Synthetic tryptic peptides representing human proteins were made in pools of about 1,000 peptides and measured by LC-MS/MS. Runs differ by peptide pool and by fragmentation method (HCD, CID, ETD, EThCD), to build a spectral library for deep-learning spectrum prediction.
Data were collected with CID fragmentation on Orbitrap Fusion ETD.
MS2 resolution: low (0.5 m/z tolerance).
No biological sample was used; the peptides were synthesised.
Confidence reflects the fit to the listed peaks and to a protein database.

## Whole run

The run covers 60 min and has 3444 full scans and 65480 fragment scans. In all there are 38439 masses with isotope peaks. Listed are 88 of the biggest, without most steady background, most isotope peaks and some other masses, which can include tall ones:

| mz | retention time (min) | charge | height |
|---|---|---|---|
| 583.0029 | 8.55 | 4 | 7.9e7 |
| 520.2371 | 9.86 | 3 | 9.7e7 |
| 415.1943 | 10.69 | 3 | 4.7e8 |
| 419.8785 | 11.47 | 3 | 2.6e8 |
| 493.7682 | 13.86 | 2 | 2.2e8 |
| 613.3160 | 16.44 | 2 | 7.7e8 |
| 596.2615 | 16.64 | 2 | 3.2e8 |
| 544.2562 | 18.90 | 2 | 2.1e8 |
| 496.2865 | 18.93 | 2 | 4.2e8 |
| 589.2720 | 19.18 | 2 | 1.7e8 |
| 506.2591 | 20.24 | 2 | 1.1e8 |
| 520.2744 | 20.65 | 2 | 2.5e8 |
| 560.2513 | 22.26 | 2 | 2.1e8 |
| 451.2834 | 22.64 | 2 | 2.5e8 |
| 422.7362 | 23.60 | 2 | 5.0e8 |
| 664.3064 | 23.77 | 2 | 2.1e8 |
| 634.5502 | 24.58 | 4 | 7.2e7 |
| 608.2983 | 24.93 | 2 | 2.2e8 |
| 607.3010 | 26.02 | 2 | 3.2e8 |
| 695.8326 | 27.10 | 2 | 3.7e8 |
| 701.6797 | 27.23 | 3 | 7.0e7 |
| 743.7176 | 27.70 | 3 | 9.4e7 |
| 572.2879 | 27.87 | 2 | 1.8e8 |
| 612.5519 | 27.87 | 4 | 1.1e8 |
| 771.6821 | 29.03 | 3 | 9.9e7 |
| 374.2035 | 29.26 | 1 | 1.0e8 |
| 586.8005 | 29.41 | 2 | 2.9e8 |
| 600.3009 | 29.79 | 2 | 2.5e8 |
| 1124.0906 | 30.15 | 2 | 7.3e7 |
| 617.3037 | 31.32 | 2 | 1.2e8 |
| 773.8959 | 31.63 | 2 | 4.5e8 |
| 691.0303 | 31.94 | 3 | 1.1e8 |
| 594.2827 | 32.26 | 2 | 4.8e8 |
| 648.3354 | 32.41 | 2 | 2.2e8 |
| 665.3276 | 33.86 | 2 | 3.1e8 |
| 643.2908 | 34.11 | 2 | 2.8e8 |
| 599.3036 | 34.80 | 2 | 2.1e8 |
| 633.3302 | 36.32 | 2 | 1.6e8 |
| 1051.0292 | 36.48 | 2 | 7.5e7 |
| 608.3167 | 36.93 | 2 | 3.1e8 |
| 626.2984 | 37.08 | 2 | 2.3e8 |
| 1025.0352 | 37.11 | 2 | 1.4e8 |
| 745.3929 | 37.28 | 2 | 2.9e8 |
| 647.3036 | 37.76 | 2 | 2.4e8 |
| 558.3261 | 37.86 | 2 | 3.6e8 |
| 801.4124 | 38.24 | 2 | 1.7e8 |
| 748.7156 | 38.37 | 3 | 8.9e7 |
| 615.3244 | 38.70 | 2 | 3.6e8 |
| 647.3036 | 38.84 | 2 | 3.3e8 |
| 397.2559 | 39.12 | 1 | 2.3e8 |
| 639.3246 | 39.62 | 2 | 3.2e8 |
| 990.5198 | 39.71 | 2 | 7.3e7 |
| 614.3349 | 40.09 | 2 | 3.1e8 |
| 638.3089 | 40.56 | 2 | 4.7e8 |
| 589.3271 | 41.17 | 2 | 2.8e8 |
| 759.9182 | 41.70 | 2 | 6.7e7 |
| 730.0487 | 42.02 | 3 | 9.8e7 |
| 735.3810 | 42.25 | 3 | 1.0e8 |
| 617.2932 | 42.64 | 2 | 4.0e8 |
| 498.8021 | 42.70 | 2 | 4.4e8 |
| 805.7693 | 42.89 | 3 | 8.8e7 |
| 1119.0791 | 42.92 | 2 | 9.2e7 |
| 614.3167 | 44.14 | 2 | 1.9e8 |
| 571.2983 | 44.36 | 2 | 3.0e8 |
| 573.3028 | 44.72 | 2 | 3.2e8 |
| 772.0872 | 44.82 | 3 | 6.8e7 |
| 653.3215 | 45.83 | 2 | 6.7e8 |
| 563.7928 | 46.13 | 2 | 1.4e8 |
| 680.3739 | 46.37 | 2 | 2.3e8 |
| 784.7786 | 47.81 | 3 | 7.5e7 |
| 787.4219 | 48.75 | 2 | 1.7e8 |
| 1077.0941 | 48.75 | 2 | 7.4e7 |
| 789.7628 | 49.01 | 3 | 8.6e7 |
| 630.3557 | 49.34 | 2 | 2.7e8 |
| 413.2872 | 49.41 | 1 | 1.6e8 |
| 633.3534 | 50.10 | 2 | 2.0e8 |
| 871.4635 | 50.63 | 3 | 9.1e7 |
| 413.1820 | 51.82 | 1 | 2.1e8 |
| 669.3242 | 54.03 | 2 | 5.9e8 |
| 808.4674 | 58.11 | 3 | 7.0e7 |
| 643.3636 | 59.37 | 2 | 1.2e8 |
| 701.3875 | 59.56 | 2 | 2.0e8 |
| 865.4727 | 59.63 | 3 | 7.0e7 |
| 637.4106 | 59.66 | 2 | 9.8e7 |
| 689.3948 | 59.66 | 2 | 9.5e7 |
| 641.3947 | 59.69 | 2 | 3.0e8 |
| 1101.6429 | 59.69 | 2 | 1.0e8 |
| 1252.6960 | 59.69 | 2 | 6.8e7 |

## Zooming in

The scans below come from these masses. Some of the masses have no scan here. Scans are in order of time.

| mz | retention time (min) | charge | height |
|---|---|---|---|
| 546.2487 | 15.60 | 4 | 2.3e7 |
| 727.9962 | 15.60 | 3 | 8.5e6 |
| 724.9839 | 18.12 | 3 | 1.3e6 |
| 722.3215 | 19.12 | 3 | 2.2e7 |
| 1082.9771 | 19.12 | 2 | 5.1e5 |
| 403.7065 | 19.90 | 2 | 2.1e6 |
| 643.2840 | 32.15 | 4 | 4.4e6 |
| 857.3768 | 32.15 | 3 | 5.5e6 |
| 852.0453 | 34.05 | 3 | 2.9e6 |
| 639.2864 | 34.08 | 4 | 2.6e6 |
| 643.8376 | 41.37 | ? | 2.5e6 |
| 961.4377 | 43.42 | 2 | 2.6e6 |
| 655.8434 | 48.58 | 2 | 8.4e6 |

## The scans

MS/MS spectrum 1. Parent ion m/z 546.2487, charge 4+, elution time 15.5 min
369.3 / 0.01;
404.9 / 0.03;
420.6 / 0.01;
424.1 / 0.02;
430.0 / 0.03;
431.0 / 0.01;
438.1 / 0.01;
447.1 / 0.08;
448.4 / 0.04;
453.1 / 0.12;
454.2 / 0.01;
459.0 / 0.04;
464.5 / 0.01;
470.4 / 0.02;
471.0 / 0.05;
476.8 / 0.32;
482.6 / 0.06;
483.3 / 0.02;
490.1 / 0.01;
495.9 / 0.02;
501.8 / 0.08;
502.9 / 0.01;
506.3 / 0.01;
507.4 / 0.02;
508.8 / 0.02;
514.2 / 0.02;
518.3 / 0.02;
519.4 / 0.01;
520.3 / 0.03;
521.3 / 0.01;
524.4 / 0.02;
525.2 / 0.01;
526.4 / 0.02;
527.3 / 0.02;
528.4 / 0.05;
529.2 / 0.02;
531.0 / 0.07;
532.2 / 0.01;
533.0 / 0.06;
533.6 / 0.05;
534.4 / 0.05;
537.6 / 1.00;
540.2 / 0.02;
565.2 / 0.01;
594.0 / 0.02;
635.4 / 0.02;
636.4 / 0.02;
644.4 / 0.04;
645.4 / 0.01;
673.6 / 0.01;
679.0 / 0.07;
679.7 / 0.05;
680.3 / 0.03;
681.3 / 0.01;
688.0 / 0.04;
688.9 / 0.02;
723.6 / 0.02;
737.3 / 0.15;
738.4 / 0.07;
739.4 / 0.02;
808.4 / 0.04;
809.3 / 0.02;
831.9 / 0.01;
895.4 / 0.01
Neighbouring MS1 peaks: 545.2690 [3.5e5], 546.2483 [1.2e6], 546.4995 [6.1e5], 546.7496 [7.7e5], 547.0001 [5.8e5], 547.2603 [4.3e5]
Best candidate: QASQHHGASPGAGTSAGC(cam)PFEK
P(correct): 99%
Marked peaks: 476.8 = b16-18(3+); 737.3 = y6; 453.1 = b9(2+) or b15-18(3+); 738.4 = y6+i; 644.4 = b14(2+); 808.4 = y7; 688.0 = b15(2+); 680.3 = y5; 520.3 = y4; 809.3 = y7+i; 681.3 = y5+i; 521.3 = y4+i

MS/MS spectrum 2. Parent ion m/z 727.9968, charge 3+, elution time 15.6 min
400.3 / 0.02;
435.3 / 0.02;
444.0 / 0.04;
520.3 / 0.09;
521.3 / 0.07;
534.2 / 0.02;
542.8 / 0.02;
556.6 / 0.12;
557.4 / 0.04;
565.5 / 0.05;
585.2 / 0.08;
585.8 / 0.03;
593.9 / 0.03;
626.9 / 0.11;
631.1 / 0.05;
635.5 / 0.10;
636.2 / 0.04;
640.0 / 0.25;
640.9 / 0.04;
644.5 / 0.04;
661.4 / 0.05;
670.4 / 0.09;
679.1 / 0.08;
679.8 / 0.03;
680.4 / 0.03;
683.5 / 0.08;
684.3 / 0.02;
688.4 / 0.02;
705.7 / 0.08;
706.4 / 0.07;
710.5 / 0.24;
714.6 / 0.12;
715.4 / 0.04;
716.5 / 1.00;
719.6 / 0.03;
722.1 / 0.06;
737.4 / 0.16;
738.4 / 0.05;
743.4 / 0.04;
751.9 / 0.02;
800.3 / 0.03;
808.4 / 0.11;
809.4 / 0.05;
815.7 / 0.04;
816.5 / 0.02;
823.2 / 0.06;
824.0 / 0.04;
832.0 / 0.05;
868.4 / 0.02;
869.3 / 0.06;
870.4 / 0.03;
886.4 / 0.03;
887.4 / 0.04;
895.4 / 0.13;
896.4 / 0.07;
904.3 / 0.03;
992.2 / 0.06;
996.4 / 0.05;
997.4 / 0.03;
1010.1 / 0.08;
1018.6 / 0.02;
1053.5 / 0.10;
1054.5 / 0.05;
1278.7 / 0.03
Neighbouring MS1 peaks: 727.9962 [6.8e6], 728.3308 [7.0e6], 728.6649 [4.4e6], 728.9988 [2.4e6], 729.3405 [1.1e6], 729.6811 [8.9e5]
The same neutral mass as scan 1, at another charge and at about the same time. Shared peaks include that scan's b14(2+), y4, y5, y6 and y7.
Best candidate: QASQHHGASPGAGTSAGC(cam)PFEK
P(correct): 99%
Marked peaks: 640.0 = y13(2+); 737.4 = y6; 895.4 = y8; 714.6 = b16-18(2+); 808.4 = y7; 1053.5 = y10; 635.5 = b14-18(2+); 520.3 = y4; 683.5 = y14(2+); 896.4 = y8+i; 809.4 = y7+i; 1054.5 = y10+i; 832.0 = b18(2+); 565.5 = b12(2+); 996.4 = y9; 644.5 = b14(2+); 887.4 = b9-17; 904.3 = b9; 886.4 = b9-18; 680.4 = y5; 593.9 = b13(2+); 997.4 = y9+i; 800.3 = b8-17; 1278.7 = y13; 534.2 = b5-18; 751.9 = b17(2+)

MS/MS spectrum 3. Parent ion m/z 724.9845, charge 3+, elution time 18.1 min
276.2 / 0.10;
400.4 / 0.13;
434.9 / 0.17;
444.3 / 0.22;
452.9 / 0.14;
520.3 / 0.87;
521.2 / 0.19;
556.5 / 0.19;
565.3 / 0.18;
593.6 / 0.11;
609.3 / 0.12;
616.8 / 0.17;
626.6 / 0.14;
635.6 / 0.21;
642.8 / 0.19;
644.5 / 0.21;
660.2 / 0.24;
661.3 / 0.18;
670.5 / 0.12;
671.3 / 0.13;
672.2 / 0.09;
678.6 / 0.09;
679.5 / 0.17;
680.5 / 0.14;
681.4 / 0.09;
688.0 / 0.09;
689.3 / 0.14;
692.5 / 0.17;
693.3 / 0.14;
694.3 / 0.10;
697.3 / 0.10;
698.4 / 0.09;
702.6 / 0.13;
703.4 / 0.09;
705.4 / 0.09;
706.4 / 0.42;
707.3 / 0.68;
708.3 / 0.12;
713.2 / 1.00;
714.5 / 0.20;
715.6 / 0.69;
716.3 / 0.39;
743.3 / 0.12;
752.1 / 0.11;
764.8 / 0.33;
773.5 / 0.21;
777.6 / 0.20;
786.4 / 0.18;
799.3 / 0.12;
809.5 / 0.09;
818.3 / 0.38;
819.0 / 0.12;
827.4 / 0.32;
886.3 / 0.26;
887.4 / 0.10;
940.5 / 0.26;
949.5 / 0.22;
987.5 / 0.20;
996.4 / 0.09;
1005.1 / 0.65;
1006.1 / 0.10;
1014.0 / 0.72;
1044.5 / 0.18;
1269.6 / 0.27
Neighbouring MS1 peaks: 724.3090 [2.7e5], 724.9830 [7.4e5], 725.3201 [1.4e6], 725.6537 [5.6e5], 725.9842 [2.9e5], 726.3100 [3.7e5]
Compared with scan 1, the neutral mass is about 9.03 Da lighter. Recurring here: that scan's b14(2+), b15(2+) and y4. Moved by the same mass: that scan's y7 to 799.3.
Best candidate: QASQHHGASPGAGTSAGC(triox)PFEK
P(correct): 85%
Marked peaks: 520.3 = y4; 1014.0 = b21(2+); 1005.1 = b21-18(2+); 818.3 = b18-18(2+); 827.4 = b18(2+); 1269.6 = y13; 886.3 = y8; 940.5 = b20-18(2+); 949.5 = b20(2+); 635.6 = y13(2+) or b14-18(2+); 644.5 = b14(2+); 987.5 = y9 or y20(2+); 521.2 = y4+i; 565.3 = b12(2+); 1044.5 = y10; 452.9 = b9(2+); 689.3 = b6; 400.4 = y7(2+) or b8-18(2+); 671.3 = y5 or b6-18; 799.3 = y7; 752.1 = b17(2+); 276.2 = y2; 688.0 = b15(2+)

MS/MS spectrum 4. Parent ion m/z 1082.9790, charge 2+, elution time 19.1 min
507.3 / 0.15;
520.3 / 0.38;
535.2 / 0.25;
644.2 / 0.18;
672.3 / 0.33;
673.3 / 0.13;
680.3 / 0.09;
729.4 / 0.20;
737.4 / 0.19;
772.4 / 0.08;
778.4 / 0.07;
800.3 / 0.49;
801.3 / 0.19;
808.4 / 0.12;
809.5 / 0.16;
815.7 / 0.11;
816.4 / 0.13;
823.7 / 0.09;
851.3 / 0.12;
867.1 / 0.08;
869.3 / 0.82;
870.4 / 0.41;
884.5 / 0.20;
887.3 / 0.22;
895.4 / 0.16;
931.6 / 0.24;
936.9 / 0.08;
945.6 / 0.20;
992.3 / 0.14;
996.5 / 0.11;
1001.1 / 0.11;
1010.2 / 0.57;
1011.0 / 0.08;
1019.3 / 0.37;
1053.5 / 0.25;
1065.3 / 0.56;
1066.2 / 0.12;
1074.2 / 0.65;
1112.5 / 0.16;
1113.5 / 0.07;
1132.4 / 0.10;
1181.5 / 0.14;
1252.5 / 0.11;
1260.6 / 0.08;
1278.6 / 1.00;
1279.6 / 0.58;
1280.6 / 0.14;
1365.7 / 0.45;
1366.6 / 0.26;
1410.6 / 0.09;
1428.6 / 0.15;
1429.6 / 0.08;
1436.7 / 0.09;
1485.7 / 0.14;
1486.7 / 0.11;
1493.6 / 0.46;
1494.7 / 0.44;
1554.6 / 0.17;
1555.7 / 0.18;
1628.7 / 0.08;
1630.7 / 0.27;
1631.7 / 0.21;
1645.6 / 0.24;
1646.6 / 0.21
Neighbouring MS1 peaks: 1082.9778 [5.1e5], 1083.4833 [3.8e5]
Relative to scan 1, this peptide measures about 17.02 Da lighter. Recurring here: scan 1's y4, y5, y6 and y7.
Best candidate: (pyro)-QASQHHGASPGAGTSAGC(cam)PFEK
P(correct): 99%
Marked peaks: 1278.6 = y13; 869.3 = b9-18; 1074.2 = precursor-18(2+); 1279.6 = y13+i; 1010.2 = b21(2+); 800.3 = b8; 1493.6 = y16; 1365.7 = y14; 1494.7 = y16+i; 870.4 = b9-18+i; 520.3 = y4; 672.3 = b6; 1630.7 = y17; 1366.6 = y14+i; 1053.5 = y10; 535.2 = b5; 1645.6 = b18; 887.3 = b9; 1646.6 = b18+i; 1631.7 = y17+i; 884.5 = y18(2+); 729.4 = b7; 945.6 = b20(2+); 801.3 = b8+i; 737.4 = y6; 644.2 = a6; 895.4 = y8; 1112.5 = b12; 1428.6 = b16; 1181.5 = y12; 1485.7 = b17; 673.3 = b6+i; 808.4 = y7; 1486.7 = b17+i; 996.5 = y9; 1252.5 = b14-18; 680.3 = y5; 1410.6 = b16-18; 1436.7 = y15; 1260.6 = y13-18; 1429.6 = b16+i; 1628.7 = b18-17; 1113.5 = b12+i

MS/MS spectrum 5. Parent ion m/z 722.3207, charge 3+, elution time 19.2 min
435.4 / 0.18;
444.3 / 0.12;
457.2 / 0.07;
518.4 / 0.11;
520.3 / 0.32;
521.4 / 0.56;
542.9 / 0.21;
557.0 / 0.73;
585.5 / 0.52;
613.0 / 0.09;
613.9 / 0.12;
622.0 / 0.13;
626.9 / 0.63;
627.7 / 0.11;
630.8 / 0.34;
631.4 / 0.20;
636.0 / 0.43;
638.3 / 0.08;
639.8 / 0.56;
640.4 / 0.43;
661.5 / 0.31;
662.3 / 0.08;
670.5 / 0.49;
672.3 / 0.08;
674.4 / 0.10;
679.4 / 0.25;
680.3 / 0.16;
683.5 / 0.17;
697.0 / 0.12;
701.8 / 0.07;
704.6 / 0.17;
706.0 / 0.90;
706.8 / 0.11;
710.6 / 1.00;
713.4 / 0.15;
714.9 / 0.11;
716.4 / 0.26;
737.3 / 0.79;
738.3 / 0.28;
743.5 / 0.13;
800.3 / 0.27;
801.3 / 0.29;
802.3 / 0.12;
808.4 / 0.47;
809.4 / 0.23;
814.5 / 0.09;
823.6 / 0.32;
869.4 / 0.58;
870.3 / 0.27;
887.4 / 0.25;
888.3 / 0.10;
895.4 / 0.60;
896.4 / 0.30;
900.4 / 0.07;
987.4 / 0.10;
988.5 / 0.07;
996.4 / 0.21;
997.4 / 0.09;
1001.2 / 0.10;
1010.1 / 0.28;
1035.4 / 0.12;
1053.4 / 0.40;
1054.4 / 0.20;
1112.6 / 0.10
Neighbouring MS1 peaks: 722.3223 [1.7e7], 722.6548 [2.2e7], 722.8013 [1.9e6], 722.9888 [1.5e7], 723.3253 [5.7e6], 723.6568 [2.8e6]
Same neutral mass as scan 4, at another charge and at about the same time. Recurring here: that scan's b21(2+), y4, y5, y6, y7, y8, y9 and y10.
Best candidate: (pyro)-QASQHHGASPGAGTSAGC(cam)PFEK
P(correct): 99%
Marked peaks: 737.3 = y6; 557.0 = b12(2+); 895.4 = y8; 869.4 = b9-18; 521.4 = b11(2+); 639.8 = y13(2+); 585.5 = b13(2+); 808.4 = y7; 636.0 = b14(2+); 1053.4 = y10; 630.8 = b20(3+) or y13-18(2+); 823.6 = b18(2+); 520.3 = y4; 896.4 = y8+i; 1010.1 = b21(2+); 738.3 = y6+i; 800.3 = b8; 716.4 = precursor-18(3+); 679.4 = b15(2+); 887.4 = b9; 809.4 = y7+i; 996.4 = y9; 1054.4 = y10+i; 683.5 = y14(2+); 680.3 = y5; 743.5 = b17(2+); 444.3 = b9(2+); 1035.4 = y10-18; 714.9 = b16(2+); 888.3 = b9+i; 1112.6 = b12; 997.4 = y9+i; 672.3 = b6

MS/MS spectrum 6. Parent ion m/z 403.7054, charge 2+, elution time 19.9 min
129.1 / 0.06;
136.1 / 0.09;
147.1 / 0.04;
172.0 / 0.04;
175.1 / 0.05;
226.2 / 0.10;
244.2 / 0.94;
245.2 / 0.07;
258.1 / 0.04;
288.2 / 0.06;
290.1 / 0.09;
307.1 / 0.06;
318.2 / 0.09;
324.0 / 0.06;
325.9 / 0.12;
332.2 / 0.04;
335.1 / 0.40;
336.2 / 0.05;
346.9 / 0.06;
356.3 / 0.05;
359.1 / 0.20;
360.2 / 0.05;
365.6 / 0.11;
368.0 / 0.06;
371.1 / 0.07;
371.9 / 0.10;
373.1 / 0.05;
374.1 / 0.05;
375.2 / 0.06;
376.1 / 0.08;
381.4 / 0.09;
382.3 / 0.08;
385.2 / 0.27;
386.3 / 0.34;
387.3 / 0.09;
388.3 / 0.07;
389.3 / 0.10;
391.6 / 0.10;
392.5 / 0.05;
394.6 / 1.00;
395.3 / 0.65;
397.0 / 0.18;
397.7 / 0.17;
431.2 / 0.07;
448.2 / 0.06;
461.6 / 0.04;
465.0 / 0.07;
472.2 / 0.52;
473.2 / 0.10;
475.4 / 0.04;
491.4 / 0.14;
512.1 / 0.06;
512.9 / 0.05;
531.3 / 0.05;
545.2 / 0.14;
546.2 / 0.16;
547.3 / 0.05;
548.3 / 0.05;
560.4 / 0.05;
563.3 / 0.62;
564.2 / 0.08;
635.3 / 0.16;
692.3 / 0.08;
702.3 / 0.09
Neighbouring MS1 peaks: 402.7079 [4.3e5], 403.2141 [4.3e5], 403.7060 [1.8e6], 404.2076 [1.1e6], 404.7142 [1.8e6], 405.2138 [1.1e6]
Best candidate: NGYLDPK
P(correct): 99%
Marked peaks: 394.6 = precursor-18(2+); 244.2 = y2; 563.3 = b5; 472.2 = y4; 335.1 = b3; 359.1 = y3; 546.2 = b5-17; 635.3 = y5; 545.2 = b5-18; 473.2 = y4+i; 226.2 = y2-18; 318.2 = b3-17 or y5(2+); 136.1 = immonium Y; 692.3 = y6; 564.2 = b5+i; 431.2 = b4-17; 129.1 = y1-18; 448.2 = b4; 307.1 = a3; 360.2 = y3+i; 547.3 = b5-17+i; 172.0 = b2; 147.1 = y1

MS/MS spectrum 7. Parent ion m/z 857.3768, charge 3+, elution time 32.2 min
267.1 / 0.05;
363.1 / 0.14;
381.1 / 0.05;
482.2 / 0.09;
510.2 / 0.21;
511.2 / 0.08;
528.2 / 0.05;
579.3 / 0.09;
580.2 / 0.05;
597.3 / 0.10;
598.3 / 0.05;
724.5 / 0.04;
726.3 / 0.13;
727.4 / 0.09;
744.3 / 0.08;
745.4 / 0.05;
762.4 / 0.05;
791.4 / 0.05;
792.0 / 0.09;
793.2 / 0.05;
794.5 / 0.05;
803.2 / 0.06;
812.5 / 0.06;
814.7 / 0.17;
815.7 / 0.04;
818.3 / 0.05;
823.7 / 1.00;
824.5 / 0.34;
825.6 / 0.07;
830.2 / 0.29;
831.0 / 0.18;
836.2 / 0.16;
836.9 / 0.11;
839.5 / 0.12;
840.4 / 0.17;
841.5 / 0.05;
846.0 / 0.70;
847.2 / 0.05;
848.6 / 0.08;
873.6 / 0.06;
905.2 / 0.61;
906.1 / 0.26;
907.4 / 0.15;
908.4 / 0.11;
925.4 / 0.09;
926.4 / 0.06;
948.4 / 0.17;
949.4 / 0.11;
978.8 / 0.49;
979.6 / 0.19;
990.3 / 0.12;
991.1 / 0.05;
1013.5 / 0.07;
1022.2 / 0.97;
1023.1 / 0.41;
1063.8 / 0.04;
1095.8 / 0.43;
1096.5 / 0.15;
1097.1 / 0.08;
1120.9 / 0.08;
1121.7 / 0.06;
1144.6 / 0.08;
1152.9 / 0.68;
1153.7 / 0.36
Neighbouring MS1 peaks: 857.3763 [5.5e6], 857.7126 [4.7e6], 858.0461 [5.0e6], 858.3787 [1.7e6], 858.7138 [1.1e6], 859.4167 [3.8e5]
Best candidate: EHNFSFYPTFQSHPNSSM(ox)PGSR
P(correct): 90%
Marked peaks: 823.7 = y15(2+); 1022.2 = y18(2+) or b8; 1152.9 = y20(2+); 905.2 = y16(2+); 978.8 = y17(2+); 1095.8 = y19(2+); 510.2 = b4-18; 948.4 = y9; 814.7 = y21(3+) or y15-18(2+); 907.4 = b7-18; 363.1 = b3-18; 908.4 = b7-18+i; 949.4 = y9+i; 597.3 = b5-18; 925.4 = b7; 744.3 = b6-18; 926.4 = b7+i; 381.1 = b3; 267.1 = b2; 762.4 = b6; 528.2 = b4; 724.5 = y13(2+)

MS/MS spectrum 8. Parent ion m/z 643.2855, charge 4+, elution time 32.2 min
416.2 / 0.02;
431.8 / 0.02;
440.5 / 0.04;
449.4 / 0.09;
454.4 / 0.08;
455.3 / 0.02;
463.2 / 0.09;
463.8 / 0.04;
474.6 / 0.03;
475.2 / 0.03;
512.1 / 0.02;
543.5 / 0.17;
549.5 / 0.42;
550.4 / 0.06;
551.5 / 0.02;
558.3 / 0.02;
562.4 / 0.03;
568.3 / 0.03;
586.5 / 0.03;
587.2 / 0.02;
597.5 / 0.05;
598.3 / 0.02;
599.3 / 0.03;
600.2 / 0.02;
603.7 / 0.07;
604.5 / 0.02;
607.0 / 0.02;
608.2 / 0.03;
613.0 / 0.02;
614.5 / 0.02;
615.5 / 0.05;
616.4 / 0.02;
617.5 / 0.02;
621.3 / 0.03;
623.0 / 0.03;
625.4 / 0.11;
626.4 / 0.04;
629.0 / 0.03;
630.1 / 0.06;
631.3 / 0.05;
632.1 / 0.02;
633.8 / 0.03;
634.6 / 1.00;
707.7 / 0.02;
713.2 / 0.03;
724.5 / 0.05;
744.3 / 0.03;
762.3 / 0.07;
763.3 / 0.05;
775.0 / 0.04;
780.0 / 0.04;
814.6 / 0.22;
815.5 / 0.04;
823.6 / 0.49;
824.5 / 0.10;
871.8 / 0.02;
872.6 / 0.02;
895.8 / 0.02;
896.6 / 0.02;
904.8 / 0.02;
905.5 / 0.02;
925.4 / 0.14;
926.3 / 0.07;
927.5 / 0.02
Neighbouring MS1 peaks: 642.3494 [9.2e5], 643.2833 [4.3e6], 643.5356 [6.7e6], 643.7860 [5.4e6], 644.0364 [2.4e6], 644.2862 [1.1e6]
Same neutral mass as scan 7, at another charge and at about the same time. Recurring here: that scan's b6, b7 and y15(2+).
Best candidate: EHNFSFYPTFQSHPNSSM(ox)PGSR
P(correct): 90%
Marked peaks: 823.6 = y15(2+); 549.5 = y15(3+); 814.6 = y21(3+) or y15-18(2+); 543.5 = y10(2+) or y15-18(3+); 925.4 = b7; 463.2 = b7(2+); 454.4 = b7-18(2+); 762.3 = b6; 926.3 = b7+i; 763.3 = b6+i

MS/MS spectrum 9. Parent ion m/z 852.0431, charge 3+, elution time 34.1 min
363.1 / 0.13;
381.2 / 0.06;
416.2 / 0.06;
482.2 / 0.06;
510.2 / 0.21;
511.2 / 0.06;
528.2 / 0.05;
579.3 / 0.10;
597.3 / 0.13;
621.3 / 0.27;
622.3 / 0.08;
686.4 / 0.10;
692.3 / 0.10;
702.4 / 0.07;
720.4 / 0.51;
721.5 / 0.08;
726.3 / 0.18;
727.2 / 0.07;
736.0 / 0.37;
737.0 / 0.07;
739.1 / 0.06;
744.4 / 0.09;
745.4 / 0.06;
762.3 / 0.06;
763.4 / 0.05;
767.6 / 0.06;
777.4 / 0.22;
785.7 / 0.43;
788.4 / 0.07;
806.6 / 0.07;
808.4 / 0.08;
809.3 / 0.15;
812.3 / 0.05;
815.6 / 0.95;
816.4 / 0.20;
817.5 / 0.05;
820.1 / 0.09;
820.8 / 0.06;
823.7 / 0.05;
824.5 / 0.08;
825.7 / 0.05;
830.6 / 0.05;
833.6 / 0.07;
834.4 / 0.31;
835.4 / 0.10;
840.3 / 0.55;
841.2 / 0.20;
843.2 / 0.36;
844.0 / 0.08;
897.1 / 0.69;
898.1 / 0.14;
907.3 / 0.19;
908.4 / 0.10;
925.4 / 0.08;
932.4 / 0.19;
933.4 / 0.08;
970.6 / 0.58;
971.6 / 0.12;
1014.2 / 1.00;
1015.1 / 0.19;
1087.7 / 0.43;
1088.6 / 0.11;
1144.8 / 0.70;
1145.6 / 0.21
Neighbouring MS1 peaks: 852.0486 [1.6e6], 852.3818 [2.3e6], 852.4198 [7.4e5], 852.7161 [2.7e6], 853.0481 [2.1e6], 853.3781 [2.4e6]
Compared with scan 7, the neutral mass is about 16.00 Da lighter. Recurring here: scan 7's b3, b4, b6 and b7. Moved by the same mass, divided by the ion's charge: that scan's y9 to 932.4, y15(2+) to 815.6, y16(2+) to 897.1, y17(2+) to 970.6, y19(2+) to 1087.7.
Best candidate: EHNFSFYPTFQSHPNSSMPGSR
P(correct): 99%
Marked peaks: 1014.2 = y18(2+); 815.6 = y15(2+); 1144.8 = y20(2+); 897.1 = y16(2+); 970.6 = y17(2+); 1087.7 = y19(2+); 510.2 = b4-18; 907.3 = b7-18; 932.4 = y9; 809.3 = y21(3+); 363.1 = b3-18; 597.3 = b5-18; 908.4 = b7-18+i; 579.3 = y11(2+); 744.4 = b6-18; 925.4 = b7; 933.4 = y9+i; 762.3 = b6; 416.2 = y4; 381.2 = b3; 528.2 = b4

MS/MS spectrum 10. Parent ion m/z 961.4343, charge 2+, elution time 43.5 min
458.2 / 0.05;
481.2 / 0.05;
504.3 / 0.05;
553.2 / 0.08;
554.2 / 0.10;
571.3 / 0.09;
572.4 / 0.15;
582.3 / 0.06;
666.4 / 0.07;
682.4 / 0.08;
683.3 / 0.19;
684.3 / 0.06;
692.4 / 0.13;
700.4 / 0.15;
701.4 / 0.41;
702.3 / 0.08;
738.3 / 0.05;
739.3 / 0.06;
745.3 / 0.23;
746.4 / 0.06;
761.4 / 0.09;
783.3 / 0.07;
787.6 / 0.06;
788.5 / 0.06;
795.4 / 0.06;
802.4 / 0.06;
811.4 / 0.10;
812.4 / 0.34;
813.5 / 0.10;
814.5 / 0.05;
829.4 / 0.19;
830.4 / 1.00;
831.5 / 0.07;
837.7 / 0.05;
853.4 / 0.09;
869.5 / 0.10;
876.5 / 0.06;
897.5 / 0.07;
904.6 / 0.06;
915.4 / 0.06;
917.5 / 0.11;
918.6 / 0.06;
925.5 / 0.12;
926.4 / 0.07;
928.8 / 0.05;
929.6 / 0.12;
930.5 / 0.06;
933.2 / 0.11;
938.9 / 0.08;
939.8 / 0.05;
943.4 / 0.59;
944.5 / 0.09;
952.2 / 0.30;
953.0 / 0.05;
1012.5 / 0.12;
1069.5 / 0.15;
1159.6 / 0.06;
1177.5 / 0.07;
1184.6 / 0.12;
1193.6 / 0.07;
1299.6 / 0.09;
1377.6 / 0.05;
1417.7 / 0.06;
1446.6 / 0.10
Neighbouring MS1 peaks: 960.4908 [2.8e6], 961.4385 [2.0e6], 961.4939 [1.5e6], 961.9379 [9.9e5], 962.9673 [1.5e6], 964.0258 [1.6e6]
Best candidate: ALGSFFDDGPGIYTSC(cam)SK
P(correct): 99%
Marked peaks: 952.2 = precursor-18(2+); 745.3 = y6; 1069.5 = y10; 1184.6 = y11; 1012.5 = y9; 1446.6 = y13; 869.5 = y16(2+); 853.4 = b8; 1299.6 = y12; 1177.5 = b12; 897.5 = y8-18; 582.3 = y5; 915.4 = y8; 746.4 = y6+i; 1159.6 = b12-18; 458.2 = b5-18; 481.2 = y4; 738.3 = b7

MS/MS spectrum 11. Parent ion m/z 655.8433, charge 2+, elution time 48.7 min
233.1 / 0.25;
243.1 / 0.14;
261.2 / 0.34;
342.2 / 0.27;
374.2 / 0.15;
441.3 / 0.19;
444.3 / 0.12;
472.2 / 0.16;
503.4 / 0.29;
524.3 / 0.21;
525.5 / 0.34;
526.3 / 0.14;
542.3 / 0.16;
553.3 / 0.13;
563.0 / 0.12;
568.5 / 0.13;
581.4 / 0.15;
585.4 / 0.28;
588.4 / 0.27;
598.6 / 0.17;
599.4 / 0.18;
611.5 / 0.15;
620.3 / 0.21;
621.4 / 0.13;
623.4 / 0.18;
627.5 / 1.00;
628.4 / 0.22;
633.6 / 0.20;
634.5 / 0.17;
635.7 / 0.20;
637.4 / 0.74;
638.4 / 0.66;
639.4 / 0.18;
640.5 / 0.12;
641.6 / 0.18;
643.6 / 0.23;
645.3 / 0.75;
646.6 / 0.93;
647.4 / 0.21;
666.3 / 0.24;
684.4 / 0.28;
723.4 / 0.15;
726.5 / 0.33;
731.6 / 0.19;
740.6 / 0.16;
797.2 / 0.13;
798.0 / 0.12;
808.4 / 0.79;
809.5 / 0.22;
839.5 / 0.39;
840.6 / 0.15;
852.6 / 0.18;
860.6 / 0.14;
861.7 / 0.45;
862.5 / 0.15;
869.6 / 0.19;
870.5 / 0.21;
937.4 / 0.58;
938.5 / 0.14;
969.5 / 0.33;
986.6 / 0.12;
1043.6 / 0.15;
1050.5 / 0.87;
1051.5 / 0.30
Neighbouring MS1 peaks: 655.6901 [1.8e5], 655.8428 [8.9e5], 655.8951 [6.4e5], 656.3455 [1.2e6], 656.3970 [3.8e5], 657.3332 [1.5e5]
Best candidate: LFLEYGFVSVH
P(correct): 99%
Marked peaks: 646.6 = precursor-18(2+); 1050.5 = y9; 808.4 = y7; 645.3 = y6; 937.4 = y8; 261.2 = b2; 969.5 = b8; 1051.5 = y9+i; 503.4 = b4; 342.2 = y3; 588.4 = y5; 233.1 = a2; 666.3 = b5; 809.5 = y7+i; 870.5 = b7; 441.3 = y4; 599.4 = y10(2+); 723.4 = b6; 374.2 = b3; 243.1 = b2-18; 938.5 = y8+i

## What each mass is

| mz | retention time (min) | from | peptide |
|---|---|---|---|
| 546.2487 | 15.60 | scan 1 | QASQHHGASPGAGTSAGC(cam)PFEK |
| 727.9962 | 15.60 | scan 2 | QASQHHGASPGAGTSAGC(cam)PFEK |
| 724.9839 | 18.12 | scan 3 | QASQHHGASPGAGTSAGC(triox)PFEK |
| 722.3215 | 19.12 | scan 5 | (pyro)-QASQHHGASPGAGTSAGC(cam)PFEK |
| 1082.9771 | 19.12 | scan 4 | (pyro)-QASQHHGASPGAGTSAGC(cam)PFEK |
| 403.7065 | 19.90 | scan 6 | NGYLDPK |
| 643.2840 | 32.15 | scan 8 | EHNFSFYPTFQSHPNSSM(ox)PGSR |
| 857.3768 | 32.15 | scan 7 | EHNFSFYPTFQSHPNSSM(ox)PGSR |
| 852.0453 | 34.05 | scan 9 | EHNFSFYPTFQSHPNSSMPGSR |
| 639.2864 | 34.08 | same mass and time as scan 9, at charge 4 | EHNFSFYPTFQSHPNSSMPGSR |
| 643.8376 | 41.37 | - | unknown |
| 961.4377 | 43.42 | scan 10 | ALGSFFDDGPGIYTSC(cam)SK |
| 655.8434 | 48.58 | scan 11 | LFLEYGFVSVH |